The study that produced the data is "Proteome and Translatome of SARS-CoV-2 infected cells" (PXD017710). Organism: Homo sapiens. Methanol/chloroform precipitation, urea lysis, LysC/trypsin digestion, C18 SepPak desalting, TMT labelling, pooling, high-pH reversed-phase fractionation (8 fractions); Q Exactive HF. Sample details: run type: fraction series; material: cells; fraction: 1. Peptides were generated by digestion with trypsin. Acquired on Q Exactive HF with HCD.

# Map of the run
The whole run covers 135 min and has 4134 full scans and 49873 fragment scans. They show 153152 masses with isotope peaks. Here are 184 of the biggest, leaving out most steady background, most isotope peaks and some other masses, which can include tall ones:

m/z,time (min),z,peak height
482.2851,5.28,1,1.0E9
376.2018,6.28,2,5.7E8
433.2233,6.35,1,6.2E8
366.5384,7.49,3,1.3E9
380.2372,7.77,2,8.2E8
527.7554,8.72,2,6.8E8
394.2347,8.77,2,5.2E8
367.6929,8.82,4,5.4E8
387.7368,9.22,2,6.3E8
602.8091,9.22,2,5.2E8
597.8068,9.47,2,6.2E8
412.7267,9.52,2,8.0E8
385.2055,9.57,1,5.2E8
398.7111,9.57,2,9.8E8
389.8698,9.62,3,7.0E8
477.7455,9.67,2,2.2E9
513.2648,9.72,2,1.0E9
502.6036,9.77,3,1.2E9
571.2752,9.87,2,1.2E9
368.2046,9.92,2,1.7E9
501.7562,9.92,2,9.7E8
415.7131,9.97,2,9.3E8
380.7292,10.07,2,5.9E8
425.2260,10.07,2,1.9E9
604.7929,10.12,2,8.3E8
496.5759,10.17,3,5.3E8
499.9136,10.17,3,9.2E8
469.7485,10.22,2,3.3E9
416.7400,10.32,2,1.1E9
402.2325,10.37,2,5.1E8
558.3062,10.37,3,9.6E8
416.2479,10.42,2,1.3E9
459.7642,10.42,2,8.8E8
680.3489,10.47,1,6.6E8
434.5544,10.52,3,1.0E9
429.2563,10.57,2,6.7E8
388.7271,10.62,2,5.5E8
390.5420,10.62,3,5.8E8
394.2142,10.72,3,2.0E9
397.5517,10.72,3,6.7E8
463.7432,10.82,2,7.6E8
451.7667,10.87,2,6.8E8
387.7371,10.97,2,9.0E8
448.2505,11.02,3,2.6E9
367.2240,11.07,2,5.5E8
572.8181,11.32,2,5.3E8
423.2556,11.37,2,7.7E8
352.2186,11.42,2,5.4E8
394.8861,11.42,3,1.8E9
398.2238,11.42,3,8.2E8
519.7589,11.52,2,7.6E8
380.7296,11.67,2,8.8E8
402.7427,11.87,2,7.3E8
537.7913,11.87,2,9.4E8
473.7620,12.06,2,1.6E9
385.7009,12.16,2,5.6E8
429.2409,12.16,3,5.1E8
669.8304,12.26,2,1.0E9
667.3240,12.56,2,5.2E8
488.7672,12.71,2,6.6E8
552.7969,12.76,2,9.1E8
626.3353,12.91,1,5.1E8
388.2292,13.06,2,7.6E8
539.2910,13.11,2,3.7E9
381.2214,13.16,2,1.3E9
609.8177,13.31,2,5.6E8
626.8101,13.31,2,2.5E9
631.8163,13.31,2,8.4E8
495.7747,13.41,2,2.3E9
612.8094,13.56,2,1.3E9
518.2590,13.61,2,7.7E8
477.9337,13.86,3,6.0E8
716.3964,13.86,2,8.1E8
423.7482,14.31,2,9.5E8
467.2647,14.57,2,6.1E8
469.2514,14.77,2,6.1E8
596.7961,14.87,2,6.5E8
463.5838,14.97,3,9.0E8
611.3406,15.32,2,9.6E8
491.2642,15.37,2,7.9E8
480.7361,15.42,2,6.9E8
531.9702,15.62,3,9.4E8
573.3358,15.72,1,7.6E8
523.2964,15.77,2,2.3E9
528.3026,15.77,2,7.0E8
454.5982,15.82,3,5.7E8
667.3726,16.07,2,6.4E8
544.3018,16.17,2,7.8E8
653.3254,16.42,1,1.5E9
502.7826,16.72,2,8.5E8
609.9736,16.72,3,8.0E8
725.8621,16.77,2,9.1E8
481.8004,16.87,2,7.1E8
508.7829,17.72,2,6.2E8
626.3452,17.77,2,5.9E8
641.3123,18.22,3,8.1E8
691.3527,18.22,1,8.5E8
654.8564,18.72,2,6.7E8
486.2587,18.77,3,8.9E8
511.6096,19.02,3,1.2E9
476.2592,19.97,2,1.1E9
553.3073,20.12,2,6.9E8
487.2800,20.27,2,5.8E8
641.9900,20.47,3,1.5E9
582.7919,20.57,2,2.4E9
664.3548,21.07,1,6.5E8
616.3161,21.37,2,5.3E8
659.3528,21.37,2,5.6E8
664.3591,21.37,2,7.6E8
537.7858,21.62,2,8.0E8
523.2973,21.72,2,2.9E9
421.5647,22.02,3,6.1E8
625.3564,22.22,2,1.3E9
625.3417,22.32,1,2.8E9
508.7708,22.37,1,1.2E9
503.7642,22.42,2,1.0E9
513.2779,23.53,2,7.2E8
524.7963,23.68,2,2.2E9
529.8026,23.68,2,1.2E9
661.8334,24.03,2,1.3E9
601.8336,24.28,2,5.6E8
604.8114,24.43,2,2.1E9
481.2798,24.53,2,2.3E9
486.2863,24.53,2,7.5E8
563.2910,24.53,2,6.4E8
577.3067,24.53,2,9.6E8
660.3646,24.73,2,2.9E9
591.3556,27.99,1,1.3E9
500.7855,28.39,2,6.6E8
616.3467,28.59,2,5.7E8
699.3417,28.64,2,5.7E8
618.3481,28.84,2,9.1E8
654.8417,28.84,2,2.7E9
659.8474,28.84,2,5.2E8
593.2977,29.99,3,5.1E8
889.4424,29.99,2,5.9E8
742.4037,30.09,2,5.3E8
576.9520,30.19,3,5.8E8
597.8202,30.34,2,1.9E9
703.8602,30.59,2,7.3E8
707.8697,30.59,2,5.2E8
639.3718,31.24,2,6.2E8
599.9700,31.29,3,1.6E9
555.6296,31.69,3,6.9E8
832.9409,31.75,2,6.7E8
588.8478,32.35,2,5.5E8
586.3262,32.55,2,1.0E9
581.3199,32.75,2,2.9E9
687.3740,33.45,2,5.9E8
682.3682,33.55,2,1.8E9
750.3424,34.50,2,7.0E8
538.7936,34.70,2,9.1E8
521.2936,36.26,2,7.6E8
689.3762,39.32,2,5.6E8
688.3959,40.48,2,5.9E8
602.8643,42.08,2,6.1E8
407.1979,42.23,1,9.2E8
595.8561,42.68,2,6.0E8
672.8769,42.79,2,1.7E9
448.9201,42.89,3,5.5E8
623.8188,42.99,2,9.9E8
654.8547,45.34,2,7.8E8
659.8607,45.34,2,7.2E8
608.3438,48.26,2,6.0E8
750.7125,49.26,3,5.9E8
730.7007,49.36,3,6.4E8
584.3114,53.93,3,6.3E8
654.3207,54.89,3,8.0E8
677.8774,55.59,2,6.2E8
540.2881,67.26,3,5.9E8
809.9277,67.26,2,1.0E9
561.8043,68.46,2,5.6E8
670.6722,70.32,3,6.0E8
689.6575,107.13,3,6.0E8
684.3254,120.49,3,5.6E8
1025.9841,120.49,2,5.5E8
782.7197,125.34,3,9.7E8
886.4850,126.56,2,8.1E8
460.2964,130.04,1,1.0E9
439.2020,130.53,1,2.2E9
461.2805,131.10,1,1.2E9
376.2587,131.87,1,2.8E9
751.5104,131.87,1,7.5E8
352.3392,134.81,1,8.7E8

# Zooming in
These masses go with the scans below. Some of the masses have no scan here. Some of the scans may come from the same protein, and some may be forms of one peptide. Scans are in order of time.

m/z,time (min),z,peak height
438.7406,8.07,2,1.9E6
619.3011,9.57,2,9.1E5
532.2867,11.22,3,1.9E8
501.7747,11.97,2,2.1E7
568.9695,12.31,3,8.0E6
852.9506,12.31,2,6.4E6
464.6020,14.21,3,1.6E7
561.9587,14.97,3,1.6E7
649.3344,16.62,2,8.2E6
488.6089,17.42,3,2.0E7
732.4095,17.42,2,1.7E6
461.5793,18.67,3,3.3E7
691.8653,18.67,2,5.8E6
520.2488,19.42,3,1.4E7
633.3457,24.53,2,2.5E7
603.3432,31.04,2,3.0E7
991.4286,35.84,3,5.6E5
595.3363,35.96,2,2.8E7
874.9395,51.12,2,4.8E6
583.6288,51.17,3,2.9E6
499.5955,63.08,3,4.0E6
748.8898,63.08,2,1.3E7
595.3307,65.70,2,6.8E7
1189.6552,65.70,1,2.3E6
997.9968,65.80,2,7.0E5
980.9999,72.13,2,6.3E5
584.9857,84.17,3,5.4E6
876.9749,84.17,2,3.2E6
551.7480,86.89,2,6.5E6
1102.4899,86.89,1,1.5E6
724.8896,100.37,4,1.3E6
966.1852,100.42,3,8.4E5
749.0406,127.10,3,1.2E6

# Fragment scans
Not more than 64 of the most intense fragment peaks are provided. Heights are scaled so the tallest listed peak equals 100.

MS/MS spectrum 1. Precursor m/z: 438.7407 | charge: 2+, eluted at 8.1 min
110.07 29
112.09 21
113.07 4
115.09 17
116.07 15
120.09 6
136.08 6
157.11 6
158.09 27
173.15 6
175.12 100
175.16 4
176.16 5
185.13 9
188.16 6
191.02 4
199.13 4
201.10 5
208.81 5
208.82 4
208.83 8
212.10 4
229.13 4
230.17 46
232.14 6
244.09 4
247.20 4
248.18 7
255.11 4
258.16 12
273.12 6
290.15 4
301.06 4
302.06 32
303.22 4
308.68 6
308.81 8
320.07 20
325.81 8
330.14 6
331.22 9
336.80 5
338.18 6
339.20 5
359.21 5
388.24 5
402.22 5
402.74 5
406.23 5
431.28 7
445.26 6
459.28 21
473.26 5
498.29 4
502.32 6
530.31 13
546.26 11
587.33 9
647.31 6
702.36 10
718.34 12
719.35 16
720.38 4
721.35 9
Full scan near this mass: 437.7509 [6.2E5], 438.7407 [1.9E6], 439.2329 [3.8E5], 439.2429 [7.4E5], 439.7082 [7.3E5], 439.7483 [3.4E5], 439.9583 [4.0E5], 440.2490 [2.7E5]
Suggested sequence: [TMT6plex]-TGAAGDR
ID confidence: 0.99
Ions assigned:
112.09,immonium R-NH3
157.11,y1-H2O
158.09,y1-NH3
175.12,y1
230.17,tag ion
244.09,internal AGD
273.12,y2-NH3
290.15,y2
303.22,a1
330.14,y3-NH3
331.22,b1
388.24,b2
431.28,a3
459.28,b3
502.32,a4
530.31,b4
546.26,y6
587.33,b5
702.36,b6

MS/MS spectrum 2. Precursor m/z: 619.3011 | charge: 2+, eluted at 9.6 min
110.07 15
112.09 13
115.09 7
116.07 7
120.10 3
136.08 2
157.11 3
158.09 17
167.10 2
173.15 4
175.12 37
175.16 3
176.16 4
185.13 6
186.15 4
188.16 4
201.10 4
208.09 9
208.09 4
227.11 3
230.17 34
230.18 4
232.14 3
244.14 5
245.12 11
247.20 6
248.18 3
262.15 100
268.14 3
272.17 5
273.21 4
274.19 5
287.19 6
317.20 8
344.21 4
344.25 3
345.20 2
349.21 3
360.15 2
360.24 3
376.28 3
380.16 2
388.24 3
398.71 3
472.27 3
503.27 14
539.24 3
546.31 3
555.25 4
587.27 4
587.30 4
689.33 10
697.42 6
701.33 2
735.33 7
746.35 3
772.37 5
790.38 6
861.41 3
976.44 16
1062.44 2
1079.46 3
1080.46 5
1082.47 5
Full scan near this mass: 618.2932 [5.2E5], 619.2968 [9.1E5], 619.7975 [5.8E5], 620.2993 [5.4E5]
Suggested sequence: [TMT6plex]-GTDDATADSR
ID confidence: 0.90
Ions assigned:
112.09,immonium R-NH3
157.11,y1-H2O
158.09,y1-NH3
175.12,y1
230.17,tag ion
244.14,y2-H2O
245.12,y2-NH3
262.15,y2
287.19,b1
360.15,y3-NH3
360.24,a2
388.24,b2
503.27,b3
689.33,b5
735.33,y7
772.37,b6-H2O
790.38,b6
861.41,b7
976.44,b8

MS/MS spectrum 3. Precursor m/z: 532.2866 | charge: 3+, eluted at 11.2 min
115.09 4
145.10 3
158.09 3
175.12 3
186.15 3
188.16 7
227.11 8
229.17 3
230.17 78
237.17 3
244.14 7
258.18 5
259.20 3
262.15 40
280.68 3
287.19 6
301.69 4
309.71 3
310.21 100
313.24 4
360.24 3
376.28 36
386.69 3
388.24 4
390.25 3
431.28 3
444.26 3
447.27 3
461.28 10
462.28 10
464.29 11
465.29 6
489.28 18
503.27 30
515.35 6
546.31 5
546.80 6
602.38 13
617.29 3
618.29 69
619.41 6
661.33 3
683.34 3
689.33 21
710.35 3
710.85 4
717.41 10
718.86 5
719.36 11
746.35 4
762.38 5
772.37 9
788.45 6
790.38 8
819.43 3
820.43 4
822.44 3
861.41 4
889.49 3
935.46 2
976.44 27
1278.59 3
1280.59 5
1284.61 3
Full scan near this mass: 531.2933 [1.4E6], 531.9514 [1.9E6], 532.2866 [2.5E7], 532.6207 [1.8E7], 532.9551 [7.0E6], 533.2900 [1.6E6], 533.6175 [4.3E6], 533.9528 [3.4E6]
Relative to scan 2, the neutral mass is about 357.25 Da heavier. Recurring here: that scan's b1, b2, b3, b5, b6, b7 and b8. Shifted by that mass: scan 2's y2 to 619.41 (y3 here).
Suggested sequence: [TMT6plex]-GTDDATADSRK[TMT6plex]
ID confidence: 0.99
Ions assigned:
230.17,tag ion
244.14,internal SR
258.18,y2-NH3^2+
259.20,a1
287.19,b1
301.69,y3-NH3^2+
310.21,y3^2+
360.24,a2
376.28,y1
388.24,b2
489.28,y7^2+
503.27,b3
515.35,y2-NH3
546.80,y8^2+
602.38,y3-NH3
618.29,b4
619.41,y3
661.33,a5
689.33,b5
717.41,y4-NH3
762.38,a6
772.37,b6-H2O
788.45,y5-NH3
790.38,b6
861.41,b7
889.49,y6-NH3
976.44,b8

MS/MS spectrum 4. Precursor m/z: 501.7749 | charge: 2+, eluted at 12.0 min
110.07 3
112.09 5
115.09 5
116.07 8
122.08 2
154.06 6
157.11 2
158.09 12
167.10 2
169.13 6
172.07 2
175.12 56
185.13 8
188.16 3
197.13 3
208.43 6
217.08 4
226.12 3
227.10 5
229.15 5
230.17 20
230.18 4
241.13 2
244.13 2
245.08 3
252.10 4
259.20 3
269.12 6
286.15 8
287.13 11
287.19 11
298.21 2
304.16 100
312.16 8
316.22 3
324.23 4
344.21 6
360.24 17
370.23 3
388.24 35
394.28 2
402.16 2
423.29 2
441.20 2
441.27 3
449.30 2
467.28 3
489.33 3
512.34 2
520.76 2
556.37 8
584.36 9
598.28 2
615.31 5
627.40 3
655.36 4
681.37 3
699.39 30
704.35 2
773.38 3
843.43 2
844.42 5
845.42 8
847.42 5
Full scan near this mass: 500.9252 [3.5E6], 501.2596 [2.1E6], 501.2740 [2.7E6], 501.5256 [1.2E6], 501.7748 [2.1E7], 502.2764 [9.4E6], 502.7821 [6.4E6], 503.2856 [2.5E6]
Suggested sequence: [TMT6plex]-GTPVDER
ID confidence: 0.99
Ions assigned:
112.09,immonium R-NH3
157.11,y1-H2O
158.09,y1-NH3
169.13,internal PV-CO
175.12,y1
197.13,internal PV
217.08,internal DE-CO
230.17,tag ion
245.08,internal DE
259.20,a1
286.15,y2-H2O
287.13,y2-NH3
287.19,b1
304.16,y2
312.16,internal PVD
360.24,a2
370.23,b2-H2O
388.24,b2
402.16,y3-NH3
441.20,internal PVDE
467.28,b3-H2O
556.37,a4
584.36,b4
598.28,y5-NH3
615.31,y5
681.37,b5-H2O
699.39,b5

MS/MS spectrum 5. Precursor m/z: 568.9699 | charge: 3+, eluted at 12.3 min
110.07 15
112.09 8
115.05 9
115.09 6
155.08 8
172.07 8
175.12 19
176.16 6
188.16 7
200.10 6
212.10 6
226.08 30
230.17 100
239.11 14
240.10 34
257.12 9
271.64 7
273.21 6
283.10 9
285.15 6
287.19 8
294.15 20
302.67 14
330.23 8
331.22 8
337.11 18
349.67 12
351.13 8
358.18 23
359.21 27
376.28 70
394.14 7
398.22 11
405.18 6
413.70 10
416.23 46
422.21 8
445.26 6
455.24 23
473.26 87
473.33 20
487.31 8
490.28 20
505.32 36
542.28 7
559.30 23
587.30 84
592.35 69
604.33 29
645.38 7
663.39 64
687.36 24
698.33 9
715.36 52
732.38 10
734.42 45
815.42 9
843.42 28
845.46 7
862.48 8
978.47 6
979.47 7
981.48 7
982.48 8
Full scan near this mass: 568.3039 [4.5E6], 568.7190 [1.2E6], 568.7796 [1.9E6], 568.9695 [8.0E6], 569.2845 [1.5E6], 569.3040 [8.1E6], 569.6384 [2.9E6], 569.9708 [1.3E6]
Suggested sequence: [TMT6plex]-EGGNQQQAASEK[TMT6plex]
ID confidence: 0.99
Ions assigned:
115.05,internal GG
172.07,internal GN
200.10,internal QA
230.17,tag ion
257.12,internal QQ
331.22,a1
359.21,b1
376.28,y1
398.22,b2-H2O
416.23,b2
445.26,a3
455.24,b3-H2O
473.26,b3
487.31,y2-H2O
505.32,y2
559.30,a4
587.30,b4
592.35,y3
645.38,y4-H2O
663.39,y4
687.36,a5
698.33,b5-NH3
715.36,b5
734.42,y5
815.42,a6
843.42,b6
845.46,y6-NH3
862.48,y6

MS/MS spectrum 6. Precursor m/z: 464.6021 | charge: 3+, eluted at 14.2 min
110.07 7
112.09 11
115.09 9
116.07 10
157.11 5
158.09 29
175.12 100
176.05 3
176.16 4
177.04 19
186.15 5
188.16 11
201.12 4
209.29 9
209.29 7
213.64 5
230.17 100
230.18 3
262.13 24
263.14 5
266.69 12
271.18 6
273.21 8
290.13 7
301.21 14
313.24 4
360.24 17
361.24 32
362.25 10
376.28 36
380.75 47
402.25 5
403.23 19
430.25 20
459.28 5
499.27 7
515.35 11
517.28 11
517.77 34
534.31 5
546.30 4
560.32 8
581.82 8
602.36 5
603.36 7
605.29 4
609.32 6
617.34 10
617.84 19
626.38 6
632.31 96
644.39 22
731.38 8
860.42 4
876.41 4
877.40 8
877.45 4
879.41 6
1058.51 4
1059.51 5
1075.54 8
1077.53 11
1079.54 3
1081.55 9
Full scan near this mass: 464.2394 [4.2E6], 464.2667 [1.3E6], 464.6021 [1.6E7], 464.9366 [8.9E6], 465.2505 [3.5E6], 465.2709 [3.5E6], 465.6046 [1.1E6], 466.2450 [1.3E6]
Suggested sequence: [TMT6plex]-AESDVERK[TMT6plex]
ID confidence: 0.99
Ions assigned:
112.09,immonium R-NH3
230.17,tag ion
266.69,y2^2+
273.21,a1
301.21,b1
376.28,y1
380.75,y4^2+
402.25,a2
430.25,b2
499.27,b3-H2O
515.35,y2-NH3
517.28,b3
546.30,y7^2+
632.31,b4
644.39,y3-NH3
731.38,b5
860.42,b6

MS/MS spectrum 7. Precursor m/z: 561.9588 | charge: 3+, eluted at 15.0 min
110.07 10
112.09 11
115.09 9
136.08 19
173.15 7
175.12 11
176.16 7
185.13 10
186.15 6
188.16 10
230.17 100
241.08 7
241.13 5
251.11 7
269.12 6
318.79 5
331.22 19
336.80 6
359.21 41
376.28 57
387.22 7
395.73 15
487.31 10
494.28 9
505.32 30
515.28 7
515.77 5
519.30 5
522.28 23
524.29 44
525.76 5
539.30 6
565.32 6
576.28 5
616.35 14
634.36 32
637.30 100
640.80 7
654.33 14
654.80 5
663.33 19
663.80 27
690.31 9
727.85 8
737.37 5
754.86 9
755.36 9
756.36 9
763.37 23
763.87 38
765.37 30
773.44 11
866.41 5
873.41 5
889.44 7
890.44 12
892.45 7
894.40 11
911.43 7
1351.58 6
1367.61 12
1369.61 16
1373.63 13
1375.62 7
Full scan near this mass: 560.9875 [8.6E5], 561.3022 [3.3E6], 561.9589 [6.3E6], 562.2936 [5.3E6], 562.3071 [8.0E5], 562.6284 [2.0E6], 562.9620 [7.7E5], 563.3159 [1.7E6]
Suggested sequence: [TMT6plex]-EYDQEREEK[TMT6plex]
ID confidence: 0.99
Ions assigned:
112.09,immonium R-NH3
136.08,immonium Y
230.17,tag ion
331.22,a1
359.21,b1
376.28,y1
387.22,y4-NH3^2+
395.73,y4^2+
487.31,y2-H2O
494.28,a2
505.32,y2
515.28,y6-H2O^2+
515.77,y6-NH3^2+
522.28,b2
524.29,y6^2+
525.76,b6^2+
616.35,y3-H2O
634.36,y3
637.30,b3
654.33,y8-H2O^2+
654.80,b8^2+
663.33,y8^2+
773.44,y4-NH3
866.41,a5
894.40,b5

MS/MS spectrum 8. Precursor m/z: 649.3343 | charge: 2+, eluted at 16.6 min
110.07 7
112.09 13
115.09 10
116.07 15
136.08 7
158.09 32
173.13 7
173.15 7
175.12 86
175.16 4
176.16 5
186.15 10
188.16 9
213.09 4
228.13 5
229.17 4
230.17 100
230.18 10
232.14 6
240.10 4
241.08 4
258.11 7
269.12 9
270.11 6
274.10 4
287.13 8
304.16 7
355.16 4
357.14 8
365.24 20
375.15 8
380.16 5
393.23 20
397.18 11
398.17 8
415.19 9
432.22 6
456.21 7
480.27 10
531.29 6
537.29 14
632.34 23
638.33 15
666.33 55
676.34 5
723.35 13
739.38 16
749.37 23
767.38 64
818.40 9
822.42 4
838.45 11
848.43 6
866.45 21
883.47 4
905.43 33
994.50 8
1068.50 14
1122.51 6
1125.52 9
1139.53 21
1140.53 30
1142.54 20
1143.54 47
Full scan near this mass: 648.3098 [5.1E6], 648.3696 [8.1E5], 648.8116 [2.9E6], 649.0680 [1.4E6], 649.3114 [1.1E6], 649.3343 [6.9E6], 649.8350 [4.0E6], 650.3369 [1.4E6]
Suggested sequence: [TMT6plex]-YSGETVQER
ID confidence: 0.99
Ions assigned:
112.09,immonium R-NH3
136.08,immonium Y
158.09,y1-NH3
175.12,y1
228.13,internal VQ
230.17,tag ion
240.10,internal QE-H2O
258.11,internal QE
274.10,internal SGE
287.13,y2-NH3
304.16,y2
365.24,a1
375.15,internal SGET
393.23,b1
415.19,y3-NH3
432.22,y3
480.27,b2
531.29,y4
537.29,b3
632.34,y5
638.33,a4
666.33,b4
739.38,a5
749.37,b5-H2O
767.38,b5
818.40,y7
838.45,a6
848.43,b6-H2O
866.45,b6
905.43,y8
994.50,b7

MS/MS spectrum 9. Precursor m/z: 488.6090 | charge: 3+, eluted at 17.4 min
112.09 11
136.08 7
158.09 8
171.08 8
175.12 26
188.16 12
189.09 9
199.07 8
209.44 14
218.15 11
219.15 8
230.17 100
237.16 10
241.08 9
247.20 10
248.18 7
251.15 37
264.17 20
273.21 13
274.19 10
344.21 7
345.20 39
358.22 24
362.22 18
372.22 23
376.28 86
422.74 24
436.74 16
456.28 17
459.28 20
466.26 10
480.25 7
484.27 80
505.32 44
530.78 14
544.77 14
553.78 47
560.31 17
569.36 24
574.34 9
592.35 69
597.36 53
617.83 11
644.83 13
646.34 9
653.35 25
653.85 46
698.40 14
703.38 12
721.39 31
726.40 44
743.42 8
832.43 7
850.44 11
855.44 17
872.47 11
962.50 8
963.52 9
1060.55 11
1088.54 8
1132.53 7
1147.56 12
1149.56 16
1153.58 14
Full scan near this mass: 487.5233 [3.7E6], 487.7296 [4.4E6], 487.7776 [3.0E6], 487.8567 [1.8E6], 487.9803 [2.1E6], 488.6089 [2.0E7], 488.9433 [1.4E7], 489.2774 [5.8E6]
Suggested sequence: [TMT6plex]-DRLEESEK[TMT6plex]
ID confidence: 0.99
Ions assigned:
112.09,immonium R-NH3
230.17,tag ion
251.15,b2^2+
345.20,b1
372.22,b4^2+
376.28,y1
436.74,b5^2+
480.25,b6^2+
484.27,b2-NH3
505.32,y2
544.77,b7^2+
560.31,y7^2+
574.34,y3-H2O
592.35,y3
597.36,b3-NH3
703.38,y4-H2O
721.39,y4
726.40,b4-NH3
743.42,b4
832.43,y5-H2O
850.44,y5
855.44,b5-NH3
872.47,b5
963.52,y6
1060.55,a7
1088.54,b7

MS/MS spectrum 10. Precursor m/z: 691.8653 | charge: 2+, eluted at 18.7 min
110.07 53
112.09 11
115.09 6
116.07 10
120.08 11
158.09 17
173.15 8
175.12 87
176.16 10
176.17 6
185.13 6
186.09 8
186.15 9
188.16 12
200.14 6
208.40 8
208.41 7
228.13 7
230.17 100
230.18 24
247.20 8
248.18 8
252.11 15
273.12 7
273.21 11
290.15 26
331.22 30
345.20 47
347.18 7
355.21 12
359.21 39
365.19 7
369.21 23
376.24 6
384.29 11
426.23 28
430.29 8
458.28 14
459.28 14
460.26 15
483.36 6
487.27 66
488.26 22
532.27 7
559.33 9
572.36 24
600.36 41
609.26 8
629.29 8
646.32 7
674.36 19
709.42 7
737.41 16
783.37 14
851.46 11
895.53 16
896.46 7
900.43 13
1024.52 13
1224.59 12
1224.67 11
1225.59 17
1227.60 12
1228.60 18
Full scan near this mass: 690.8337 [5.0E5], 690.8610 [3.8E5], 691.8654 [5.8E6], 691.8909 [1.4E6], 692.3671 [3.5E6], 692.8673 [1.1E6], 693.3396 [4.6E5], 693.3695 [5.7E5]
Suggested sequence: [TMT6plex]-EQIHNLEDR
ID confidence: 0.99
Ions assigned:
110.07,immonium H
112.09,immonium R-NH3
158.09,y1-NH3
175.12,y1
200.14,internal NL-CO
228.13,internal NL
230.17,tag ion
252.11,internal HN
273.12,y2-NH3
290.15,y2
331.22,a1
359.21,b1
365.19,internal IHN
369.21,b4^2+
426.23,b5^2+
459.28,a2
487.27,b2
532.27,y4
572.36,a3
600.36,b3
629.29,y5-NH3
646.32,y5
709.42,a4
737.41,b4
783.37,y6
851.46,b5
896.46,y7
1024.52,y8

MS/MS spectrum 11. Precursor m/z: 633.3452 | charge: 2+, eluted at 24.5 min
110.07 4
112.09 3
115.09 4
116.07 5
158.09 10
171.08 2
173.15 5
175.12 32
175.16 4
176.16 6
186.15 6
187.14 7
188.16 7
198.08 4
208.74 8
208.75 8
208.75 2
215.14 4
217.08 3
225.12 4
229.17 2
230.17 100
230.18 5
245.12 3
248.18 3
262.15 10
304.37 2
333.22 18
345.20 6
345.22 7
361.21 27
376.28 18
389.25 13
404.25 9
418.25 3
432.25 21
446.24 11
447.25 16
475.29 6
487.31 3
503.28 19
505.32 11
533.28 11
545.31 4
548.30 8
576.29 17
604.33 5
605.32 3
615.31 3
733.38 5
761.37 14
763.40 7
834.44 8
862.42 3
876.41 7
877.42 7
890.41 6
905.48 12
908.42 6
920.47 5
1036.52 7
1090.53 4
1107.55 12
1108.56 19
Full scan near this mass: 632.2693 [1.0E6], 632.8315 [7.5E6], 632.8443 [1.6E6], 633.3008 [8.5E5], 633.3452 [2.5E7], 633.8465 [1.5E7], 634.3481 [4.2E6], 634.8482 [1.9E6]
Suggested sequence: [TMT6plex]-MAAEEEK[TMT6plex]
ID confidence: 0.98
Ions assigned:
230.17,tag ion
333.22,a1
361.21,b1
376.28,y1
404.25,a2
432.25,b2
475.29,a3
487.31,y2-H2O
503.28,b3
505.32,y2
733.38,a5
761.37,b5
763.40,y4
834.44,y5
862.42,a6
890.41,b6
905.48,y6
Probably mixed in: [TMT6plex]-DTVSEDTIR, charge 2, m/z 632.83; its peaks: y1 175.12, y3 389.25, b2 446.24, b3 545.31, b6 876.41, y8 920.47

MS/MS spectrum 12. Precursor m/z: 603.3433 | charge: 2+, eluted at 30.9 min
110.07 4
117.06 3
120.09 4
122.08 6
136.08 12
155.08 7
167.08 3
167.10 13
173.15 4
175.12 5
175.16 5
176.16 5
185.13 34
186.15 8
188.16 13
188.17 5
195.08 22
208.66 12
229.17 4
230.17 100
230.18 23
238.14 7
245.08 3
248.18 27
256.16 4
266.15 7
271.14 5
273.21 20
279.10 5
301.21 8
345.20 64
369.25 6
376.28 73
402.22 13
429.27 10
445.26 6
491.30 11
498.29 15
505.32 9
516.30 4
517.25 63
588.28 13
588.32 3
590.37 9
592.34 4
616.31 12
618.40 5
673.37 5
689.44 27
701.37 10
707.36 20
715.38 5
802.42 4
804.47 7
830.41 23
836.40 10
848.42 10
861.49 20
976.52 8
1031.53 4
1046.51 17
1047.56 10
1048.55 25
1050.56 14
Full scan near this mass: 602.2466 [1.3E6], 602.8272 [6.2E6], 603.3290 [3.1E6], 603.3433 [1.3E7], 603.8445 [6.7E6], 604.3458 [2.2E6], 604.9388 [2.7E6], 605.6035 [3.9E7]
Suggested sequence: [TMT6plex]-GDDALEK[TMT6plex]
ID confidence: 0.85
Not ruled out: [TMT6plex]-DGDALEK[TMT6plex], probability 0.15
The peaks leave doubt about the order of one residue pair.
Ions assigned under the best match:
230.17,tag ion
376.28,y1
402.22,b2
505.32,y2
517.25,b3
588.28,b4
618.40,y3
673.37,a5
689.44,y4
701.37,b5
802.42,a6
804.47,y5
830.41,b6

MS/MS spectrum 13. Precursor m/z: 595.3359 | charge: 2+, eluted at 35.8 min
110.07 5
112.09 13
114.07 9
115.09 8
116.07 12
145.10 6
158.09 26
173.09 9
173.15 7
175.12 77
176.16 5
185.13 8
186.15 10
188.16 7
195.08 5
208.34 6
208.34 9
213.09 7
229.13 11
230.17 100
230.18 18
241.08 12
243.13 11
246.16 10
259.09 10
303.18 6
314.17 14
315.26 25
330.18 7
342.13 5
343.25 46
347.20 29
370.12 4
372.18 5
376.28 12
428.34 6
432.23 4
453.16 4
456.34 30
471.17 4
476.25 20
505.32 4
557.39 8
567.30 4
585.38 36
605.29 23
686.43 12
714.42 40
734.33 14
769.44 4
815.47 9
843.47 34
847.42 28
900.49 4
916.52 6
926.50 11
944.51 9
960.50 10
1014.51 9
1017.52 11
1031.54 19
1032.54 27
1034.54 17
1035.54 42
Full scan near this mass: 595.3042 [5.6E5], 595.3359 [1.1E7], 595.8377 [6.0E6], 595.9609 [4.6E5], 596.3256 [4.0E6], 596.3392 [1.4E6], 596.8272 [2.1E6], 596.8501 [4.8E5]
Suggested sequence: [TMT6plex]-LIEEETAR
ID confidence: 0.99
Ions assigned:
112.09,immonium R-NH3
145.10,internal TA-CO
158.09,y1-NH3
173.09,internal TA
175.12,y1
229.13,y2-NH3
230.17,tag ion
241.08,internal EE-H2O
243.13,internal IE
246.16,y2
259.09,internal EE
315.26,a1
330.18,y3-NH3
343.25,b1
347.20,y3
372.18,internal IEE
428.34,a2
456.34,b2
476.25,y4
557.39,a3
585.38,b3
605.29,y5
686.43,a4
714.42,b4
734.33,y6
815.47,a5
843.47,b5
847.42,y7
916.52,a6
926.50,b6-H2O
944.51,b6

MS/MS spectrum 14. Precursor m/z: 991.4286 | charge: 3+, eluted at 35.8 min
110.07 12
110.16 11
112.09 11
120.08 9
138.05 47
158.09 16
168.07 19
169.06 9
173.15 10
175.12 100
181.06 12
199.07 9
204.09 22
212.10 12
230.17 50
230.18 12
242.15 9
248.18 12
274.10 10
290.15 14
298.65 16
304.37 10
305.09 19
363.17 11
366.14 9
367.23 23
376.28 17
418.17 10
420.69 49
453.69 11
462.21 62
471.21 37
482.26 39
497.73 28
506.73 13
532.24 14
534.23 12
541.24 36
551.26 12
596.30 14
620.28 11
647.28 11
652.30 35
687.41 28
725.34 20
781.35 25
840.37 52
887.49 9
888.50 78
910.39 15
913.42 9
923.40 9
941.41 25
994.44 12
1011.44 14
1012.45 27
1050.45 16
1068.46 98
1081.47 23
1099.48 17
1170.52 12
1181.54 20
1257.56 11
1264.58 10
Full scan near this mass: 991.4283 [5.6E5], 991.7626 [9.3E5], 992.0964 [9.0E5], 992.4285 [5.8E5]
Suggested sequence: [TMT6plex]-HDNEDTASASEGSNM[Oxidation]IGTEETNFDR
ID confidence: 0.99
Ions assigned:
110.07,immonium H
112.09,immonium R-NH3
120.08,immonium F
158.09,y1-NH3
175.12,y1
230.17,tag ion
274.10,internal SEG
290.15,y2
298.65,b3^2+
363.17,b4^2+
367.23,b1
420.69,b5^2+
462.21,b6-H2O^2+
471.21,b6^2+
482.26,b2
497.73,b7-H2O^2+
506.73,b7^2+
534.23,y4-NH3
541.24,b8-H2O^2+
551.26,y4
596.30,b3
620.28,b10-H2O^2+
652.30,y5
725.34,b4
781.35,y6
840.37,b5
910.39,y7
913.42,a6
923.40,b6-H2O
941.41,b6
994.44,b7-H2O
1011.44,y8
1012.45,b7
1050.45,y9-H2O
1068.46,y9
1081.47,b8-H2O
1099.48,b8
1170.52,b9
1181.54,y10
1257.56,b10
1264.58,y11-CH4SO

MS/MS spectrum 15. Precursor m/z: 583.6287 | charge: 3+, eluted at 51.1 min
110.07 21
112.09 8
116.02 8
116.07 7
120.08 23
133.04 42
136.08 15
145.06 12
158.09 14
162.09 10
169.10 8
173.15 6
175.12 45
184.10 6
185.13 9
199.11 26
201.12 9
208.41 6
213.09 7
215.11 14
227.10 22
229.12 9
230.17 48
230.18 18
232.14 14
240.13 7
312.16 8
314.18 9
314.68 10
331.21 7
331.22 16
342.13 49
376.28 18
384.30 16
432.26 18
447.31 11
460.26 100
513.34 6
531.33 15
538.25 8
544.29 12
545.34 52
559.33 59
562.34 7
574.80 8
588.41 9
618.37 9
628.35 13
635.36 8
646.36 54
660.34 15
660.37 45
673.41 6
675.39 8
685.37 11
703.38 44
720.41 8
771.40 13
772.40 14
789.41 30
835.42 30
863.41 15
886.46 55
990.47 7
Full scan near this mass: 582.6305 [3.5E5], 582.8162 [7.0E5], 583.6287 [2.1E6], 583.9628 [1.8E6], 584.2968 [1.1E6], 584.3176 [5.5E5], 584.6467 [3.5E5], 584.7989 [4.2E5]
Suggested sequence: [TMT6plex]-TEVSGC[Carbamidomethyl]PEDLTVGR
ID confidence: 0.99
Ions assigned:
112.09,immonium R-NH3
133.04,immonium C(cam)
145.06,internal SG
158.09,y1-NH3
175.12,y1
199.11,internal PE-CO
201.12,internal TV
215.11,y2-NH3
227.10,internal PE
229.12,internal EV
230.17,tag ion
232.14,y2
314.18,y3-NH3
331.21,y3
331.22,b1
342.13,internal PED
432.26,y4
460.26,b2
531.33,a3
545.34,y5
559.33,b3
618.37,a4
628.35,b4-H2O
646.36,b4
660.37,y6
675.39,a5
685.37,b5-H2O
703.38,b5
771.40,y7-H2O
789.41,y7
835.42,a6
863.41,b6
886.46,y8

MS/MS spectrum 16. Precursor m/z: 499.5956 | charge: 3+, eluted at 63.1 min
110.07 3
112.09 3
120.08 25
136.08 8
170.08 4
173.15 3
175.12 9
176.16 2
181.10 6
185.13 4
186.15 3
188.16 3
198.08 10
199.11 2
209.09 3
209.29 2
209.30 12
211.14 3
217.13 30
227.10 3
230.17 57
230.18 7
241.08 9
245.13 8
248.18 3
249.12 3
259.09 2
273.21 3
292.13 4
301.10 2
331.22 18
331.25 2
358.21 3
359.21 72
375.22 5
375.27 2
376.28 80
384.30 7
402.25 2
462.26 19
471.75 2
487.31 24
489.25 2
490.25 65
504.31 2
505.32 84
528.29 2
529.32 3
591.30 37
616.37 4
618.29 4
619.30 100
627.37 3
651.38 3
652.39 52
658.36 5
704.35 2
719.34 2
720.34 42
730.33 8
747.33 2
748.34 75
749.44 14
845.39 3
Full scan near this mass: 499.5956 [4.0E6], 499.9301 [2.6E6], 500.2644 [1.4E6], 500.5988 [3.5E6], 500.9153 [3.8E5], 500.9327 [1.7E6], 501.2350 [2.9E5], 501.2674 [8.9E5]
Suggested sequence: [TMT6plex]-EMEEPFEK[TMT6plex]
ID confidence: 0.99
Ions assigned:
120.08,immonium F
199.11,internal EP-CO
209.09,internal EP-H2O
217.13,internal PF-CO
227.10,internal EP
230.17,tag ion
241.08,internal EE-H2O
245.13,internal PF
259.09,internal EE
331.22,a1
359.21,b1
375.22,y4^2+
376.28,y1
462.26,a2
487.31,y2-H2O
490.25,b2
505.32,y2
591.30,a3
619.30,b3
652.39,y3
720.34,a4
730.33,b4-H2O
748.34,b4
749.44,y4
845.39,b5

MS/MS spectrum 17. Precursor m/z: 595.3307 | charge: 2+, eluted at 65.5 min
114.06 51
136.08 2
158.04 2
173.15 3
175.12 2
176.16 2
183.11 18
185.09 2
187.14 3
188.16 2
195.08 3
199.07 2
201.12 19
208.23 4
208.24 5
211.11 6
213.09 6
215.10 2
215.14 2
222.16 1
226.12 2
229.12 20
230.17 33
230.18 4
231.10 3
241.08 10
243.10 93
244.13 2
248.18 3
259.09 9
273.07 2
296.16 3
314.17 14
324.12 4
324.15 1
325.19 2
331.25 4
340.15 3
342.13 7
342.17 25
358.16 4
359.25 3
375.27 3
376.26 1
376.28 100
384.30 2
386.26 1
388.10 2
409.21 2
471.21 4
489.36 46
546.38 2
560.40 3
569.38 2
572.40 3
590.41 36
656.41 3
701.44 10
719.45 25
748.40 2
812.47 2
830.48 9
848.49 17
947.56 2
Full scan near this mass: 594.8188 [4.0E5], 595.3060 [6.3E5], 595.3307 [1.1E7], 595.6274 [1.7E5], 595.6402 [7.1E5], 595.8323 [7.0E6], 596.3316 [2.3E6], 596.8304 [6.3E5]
Suggested sequence: [Acetyl]-AEVEETLK[TMT6plex]
ID confidence: 0.99
Ions assigned:
114.06,b1
187.14,internal TL-CO
201.12,internal EV-CO
211.11,internal EV-H2O
213.09,internal ET-H2O
215.10,a2
215.14,internal TL
229.12,internal EV
230.17,tag ion
231.10,internal ET
241.08,internal EE-H2O
243.10,b2
259.09,internal EE
314.17,a3
324.15,b3-H2O
340.15,internal EVE-H2O
342.17,b3
358.16,internal EVE
359.25,y1-NH3
376.28,y1
471.21,b4
489.36,y2
572.40,y3-H2O
590.41,y3
701.44,y4-H2O
719.45,y4
830.48,y5-H2O
848.49,y5
947.56,y6

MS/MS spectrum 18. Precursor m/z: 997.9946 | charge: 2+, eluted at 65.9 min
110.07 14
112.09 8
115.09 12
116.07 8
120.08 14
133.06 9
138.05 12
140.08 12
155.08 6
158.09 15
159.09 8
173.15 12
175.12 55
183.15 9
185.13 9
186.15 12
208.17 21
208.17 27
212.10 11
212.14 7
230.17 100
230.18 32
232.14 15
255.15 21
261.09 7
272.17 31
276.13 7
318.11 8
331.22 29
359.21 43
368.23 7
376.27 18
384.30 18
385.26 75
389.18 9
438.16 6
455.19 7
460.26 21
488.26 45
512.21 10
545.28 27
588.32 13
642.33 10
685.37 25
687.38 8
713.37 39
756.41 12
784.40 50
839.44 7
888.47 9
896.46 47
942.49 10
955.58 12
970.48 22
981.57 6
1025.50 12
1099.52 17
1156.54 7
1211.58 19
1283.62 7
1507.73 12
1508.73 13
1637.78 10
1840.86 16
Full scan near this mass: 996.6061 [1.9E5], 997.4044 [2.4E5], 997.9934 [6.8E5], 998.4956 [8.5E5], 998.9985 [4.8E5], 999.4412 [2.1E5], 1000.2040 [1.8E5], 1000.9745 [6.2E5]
Suggested sequence: [TMT6plex]-EEGPAAWEGPNQDLPR
ID confidence: 0.99
Ions assigned:
112.09,immonium R-NH3
155.08,internal GP
158.09,y1-NH3
159.09,immonium W
175.12,y1
212.10,internal PN
230.17,tag ion
255.15,y2-NH3
272.17,y2
331.22,a1
359.21,b1
368.23,y3-NH3
385.26,y3
455.19,internal PNQD
460.26,a2
488.26,b2
545.28,b3
642.33,b4
685.37,a5
713.37,b5
756.41,a6
784.40,b6
839.44,y7
896.46,y8
942.49,a7
970.48,b7
1025.50,y9
1099.52,b8
1156.54,b9
1211.58,y10
1507.73,y14
1508.73,y14 iso1

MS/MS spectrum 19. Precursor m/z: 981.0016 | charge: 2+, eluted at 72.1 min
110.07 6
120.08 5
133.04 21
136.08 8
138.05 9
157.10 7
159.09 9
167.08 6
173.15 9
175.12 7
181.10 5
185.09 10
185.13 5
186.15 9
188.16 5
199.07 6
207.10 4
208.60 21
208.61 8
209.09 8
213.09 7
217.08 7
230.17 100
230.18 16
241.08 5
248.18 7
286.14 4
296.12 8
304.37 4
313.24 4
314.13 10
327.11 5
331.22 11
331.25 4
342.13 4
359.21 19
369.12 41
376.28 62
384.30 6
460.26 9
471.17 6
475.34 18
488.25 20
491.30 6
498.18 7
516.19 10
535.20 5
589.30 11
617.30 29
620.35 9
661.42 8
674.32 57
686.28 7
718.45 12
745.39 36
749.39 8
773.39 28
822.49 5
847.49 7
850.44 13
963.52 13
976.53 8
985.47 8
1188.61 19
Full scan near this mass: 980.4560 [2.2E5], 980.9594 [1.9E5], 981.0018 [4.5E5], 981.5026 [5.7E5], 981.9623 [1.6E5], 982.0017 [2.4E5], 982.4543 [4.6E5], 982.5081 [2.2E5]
Suggested sequence: [TMT6plex]-EEEGVPDEEGWVK[TMT6plex]
ID confidence: 0.99
Ions assigned:
159.09,immonium W
230.17,tag ion
286.14,internal EGV
331.22,a1
342.13,internal PDE
359.21,b1
376.28,y1
460.26,a2
471.17,internal PDEE
475.34,y2
488.25,b2
589.30,a3
617.30,b3
661.42,y3
674.32,b4
718.45,y4
745.39,a5
773.39,b5
847.49,y5
976.53,y6
985.47,b7
1188.61,y8

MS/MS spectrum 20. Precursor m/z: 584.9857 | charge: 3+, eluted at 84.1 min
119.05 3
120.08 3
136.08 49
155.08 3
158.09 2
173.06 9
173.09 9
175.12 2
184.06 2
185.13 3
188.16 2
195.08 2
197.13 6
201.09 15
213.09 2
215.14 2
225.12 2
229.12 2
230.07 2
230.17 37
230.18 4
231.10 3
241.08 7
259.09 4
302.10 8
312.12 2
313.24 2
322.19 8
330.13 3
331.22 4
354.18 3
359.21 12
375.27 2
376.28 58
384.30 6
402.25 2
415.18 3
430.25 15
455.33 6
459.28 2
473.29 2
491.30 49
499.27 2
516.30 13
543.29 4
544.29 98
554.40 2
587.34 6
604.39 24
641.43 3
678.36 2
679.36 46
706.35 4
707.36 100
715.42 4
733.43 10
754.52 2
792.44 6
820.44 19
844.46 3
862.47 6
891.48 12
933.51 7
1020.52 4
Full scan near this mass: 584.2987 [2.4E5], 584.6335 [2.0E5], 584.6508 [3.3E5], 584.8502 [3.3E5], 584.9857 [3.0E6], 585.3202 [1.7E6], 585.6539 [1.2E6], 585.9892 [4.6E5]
Suggested sequence: [TMT6plex]-EANYIAEELDK[TMT6plex]
ID confidence: 0.99
Ions assigned:
136.08,immonium Y
173.09,internal AE-CO
185.13,internal IA
201.09,internal AE
229.12,internal LD
230.17,tag ion
231.10,internal EE-CO
241.08,internal EE-H2O
259.09,internal EE
312.12,internal AEE-H2O
330.13,internal AEE
331.22,a1
359.21,b1
376.28,y1
402.25,a2
430.25,b2
473.29,y2-H2O
491.30,y2
516.30,a3
544.29,b3
604.39,y3
679.36,a4
707.36,b4
715.42,y4-H2O
733.43,y4
792.44,a5
820.44,b5
844.46,y5-H2O
862.47,y5
891.48,b6
933.51,y6
1020.52,b7

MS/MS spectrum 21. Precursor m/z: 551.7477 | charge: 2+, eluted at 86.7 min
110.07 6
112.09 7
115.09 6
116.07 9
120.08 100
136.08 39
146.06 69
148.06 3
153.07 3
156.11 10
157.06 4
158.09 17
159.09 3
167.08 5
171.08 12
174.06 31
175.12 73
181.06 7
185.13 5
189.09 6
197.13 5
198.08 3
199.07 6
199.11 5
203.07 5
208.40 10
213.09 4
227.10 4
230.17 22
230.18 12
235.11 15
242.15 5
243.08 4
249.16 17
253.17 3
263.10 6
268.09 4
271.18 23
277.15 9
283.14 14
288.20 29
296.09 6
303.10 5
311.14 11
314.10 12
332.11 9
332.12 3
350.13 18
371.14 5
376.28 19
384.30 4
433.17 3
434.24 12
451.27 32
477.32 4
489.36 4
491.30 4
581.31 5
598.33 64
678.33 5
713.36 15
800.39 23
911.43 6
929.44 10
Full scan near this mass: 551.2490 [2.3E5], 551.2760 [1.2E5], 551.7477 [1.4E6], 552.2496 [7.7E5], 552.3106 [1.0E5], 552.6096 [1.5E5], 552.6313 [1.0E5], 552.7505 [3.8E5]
Suggested sequence: [Acetyl]-MESDFYLR
ID confidence: 0.99
Ions assigned:
112.09,immonium R-NH3
120.08,immonium F
136.08,immonium Y
146.06,a1
158.09,y1-NH3
174.06,b1
175.12,y1
203.07,internal SD
235.11,internal DF-CO
249.16,internal YL-CO
263.10,internal DF
271.18,y2-NH3
277.15,internal YL
283.14,internal FY-CO
288.20,y2
303.10,b2
311.14,internal FY
314.10,internal ESD-H2O
332.11,internal ESD
332.12,internal SDF-H2O
350.13,internal SDF
434.24,y3-NH3
451.27,y3
581.31,y4-NH3
598.33,y4
713.36,y5
800.39,y6
911.43,y7-H2O
929.44,y7

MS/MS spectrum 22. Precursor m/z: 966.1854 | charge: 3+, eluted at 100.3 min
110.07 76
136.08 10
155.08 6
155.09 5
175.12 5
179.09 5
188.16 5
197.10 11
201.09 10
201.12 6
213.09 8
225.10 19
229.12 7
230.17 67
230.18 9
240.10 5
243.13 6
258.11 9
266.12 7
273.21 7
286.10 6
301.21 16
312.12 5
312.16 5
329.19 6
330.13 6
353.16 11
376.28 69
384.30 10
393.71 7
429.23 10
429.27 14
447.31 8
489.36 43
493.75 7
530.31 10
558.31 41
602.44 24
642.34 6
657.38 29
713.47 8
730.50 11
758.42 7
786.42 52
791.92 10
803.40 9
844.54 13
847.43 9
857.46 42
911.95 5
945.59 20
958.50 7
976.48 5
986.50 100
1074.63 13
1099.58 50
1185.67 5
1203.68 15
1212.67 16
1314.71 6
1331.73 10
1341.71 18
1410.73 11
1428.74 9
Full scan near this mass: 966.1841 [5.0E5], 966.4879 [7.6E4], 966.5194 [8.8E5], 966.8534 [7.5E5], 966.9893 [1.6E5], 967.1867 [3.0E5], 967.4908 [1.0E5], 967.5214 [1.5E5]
Suggested sequence: [TMT6plex]-AQEVEAELLESHQEETNQLLK[TMT6plex]
ID confidence: 0.99
Ions assigned:
110.07,immonium H
197.10,internal SH-CO
201.09,internal EA
201.12,internal EV-CO
225.10,internal SH
229.12,internal EV
230.17,tag ion
240.10,internal QE-H2O
243.13,internal EL
258.11,internal QE
266.12,internal HQ
273.21,a1
301.21,b1
312.12,internal EAE-H2O
330.13,internal EAE
353.16,internal SHQ
376.28,y1
429.27,b2
489.36,y2
530.31,a3
558.31,b3
602.44,y3
657.38,b4
713.47,y4-NH3
730.50,y4
758.42,a5
786.42,b5
844.54,y5
847.43,b13^2+
857.46,b6
911.95,b14^2+
945.59,y6
958.50,a7
976.48,b15^2+
986.50,b7
1074.63,y7
1099.58,b8
1185.67,y8-H2O
1203.68,y8
1212.67,b9
1314.71,y9-NH3
1331.73,y9
1341.71,b10
1410.73,b11-H2O
1428.74,b11

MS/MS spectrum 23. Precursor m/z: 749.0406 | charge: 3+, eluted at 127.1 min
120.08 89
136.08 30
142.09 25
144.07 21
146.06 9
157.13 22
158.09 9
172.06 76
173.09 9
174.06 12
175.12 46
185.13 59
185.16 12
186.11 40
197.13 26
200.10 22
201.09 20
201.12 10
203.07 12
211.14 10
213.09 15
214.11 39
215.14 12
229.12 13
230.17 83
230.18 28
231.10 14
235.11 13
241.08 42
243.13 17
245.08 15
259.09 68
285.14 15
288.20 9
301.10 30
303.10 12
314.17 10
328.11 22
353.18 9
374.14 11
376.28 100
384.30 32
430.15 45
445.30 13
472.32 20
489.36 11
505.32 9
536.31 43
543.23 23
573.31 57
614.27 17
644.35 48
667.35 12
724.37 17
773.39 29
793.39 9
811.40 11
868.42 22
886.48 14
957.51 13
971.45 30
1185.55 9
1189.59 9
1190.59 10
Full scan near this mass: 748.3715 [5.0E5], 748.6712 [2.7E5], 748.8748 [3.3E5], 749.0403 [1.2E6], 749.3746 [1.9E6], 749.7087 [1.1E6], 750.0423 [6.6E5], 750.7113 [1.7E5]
Suggested sequence: none found

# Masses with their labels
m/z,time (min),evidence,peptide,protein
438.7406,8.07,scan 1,[TMT6plex]-TGAAGDR,KIF13B
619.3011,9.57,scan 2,[TMT6plex]-GTDDATADSR,DPP4
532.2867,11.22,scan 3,[TMT6plex]-GTDDATADSRK[TMT6plex],DPP4
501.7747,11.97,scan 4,[TMT6plex]-GTPVDER,KIF13B
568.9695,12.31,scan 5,[TMT6plex]-EGGNQQQAASEK[TMT6plex],GOLGA4
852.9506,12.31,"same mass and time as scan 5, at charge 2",[TMT6plex]-EGGNQQQAASEK[TMT6plex],GOLGA4
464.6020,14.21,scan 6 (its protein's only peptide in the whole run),[TMT6plex]-AESDVERK[TMT6plex],ARAP1 (rests on one peptide)
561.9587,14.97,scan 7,[TMT6plex]-EYDQEREEK[TMT6plex],GOLGA4
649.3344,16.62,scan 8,[TMT6plex]-YSGETVQER,TIMMDC1
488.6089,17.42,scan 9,[TMT6plex]-DRLEESEK[TMT6plex],KIF13B
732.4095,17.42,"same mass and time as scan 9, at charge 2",[TMT6plex]-DRLEESEK[TMT6plex],KIF13B
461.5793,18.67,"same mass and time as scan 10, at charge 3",[TMT6plex]-EQIHNLEDR,GOLGA4
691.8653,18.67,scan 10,[TMT6plex]-EQIHNLEDR,GOLGA4
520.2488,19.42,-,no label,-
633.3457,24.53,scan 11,[TMT6plex]-MAAEEEK[TMT6plex],ADSL
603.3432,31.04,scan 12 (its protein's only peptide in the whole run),[TMT6plex]-GDDALEK[TMT6plex],PSAT1 (rests on one peptide)
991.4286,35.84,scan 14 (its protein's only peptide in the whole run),[TMT6plex]-HDNEDTASASEGSNM[Oxidation]IGTEETNFDR,VPS50 (rests on one peptide)
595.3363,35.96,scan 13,[TMT6plex]-LIEEETAR,ARGLU1
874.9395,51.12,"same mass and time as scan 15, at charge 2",[TMT6plex]-TEVSGC[Carbamidomethyl]PEDLTVGR,NOL4L
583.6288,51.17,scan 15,[TMT6plex]-TEVSGC[Carbamidomethyl]PEDLTVGR,NOL4L
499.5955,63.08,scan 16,[TMT6plex]-EMEEPFEK[TMT6plex],ADSL
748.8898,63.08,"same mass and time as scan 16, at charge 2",[TMT6plex]-EMEEPFEK[TMT6plex],ADSL
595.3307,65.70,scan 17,[Acetyl]-AEVEETLK[TMT6plex],DYNLRB1 (or a close relative)
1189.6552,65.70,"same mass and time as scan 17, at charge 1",[Acetyl]-AEVEETLK[TMT6plex],DYNLRB1 (or a close relative)
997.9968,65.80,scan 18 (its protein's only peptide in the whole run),[TMT6plex]-EEGPAAWEGPNQDLPR,CUEDC2 (rests on one peptide)
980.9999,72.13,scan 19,[TMT6plex]-EEEGVPDEEGWVK[TMT6plex],RRP7A (or a close relative)
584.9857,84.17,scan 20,[TMT6plex]-EANYIAEELDK[TMT6plex],KIF13B
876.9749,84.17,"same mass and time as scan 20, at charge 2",[TMT6plex]-EANYIAEELDK[TMT6plex],KIF13B
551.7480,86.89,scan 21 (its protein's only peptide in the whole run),[Acetyl]-MESDFYLR,MAGOH (rests on one peptide)
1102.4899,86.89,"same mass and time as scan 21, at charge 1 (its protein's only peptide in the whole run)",[Acetyl]-MESDFYLR,MAGOH (rests on one peptide)
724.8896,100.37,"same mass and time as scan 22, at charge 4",[TMT6plex]-AQEVEAELLESHQEETNQLLK[TMT6plex],GOLGA4
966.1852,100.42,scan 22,[TMT6plex]-AQEVEAELLESHQEETNQLLK[TMT6plex],GOLGA4
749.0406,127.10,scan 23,no label,-

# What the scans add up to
- Scans 1, 4, 9 and 20: 4 peptides of Kinesin-like protein KIF13B (KIF13B, Q9NQT8). These scans cover residues 263-269, 395-402, 699-709 and 1240-1246 of its 1826 residues.
- Scans 2 and 3: 2 peptides of Dipeptidyl peptidase 4 (DPP4, P27487). These scans cover residues 31-41 of its 766 residues.
- Scans 5, 7, 10 and 22: 4 peptides of Golgin subfamily A member 4 (GOLGA4, Q13439). These scans cover residues 1326-1337, 1970-1978, 2023-2043 and 2131-2139 of its 2230 residues.
- Scans 11 and 16: 2 peptides of Adenylosuccinate lyase (ADSL, P30566). These scans cover residues 76-82 and 277-284 of its 484 residues.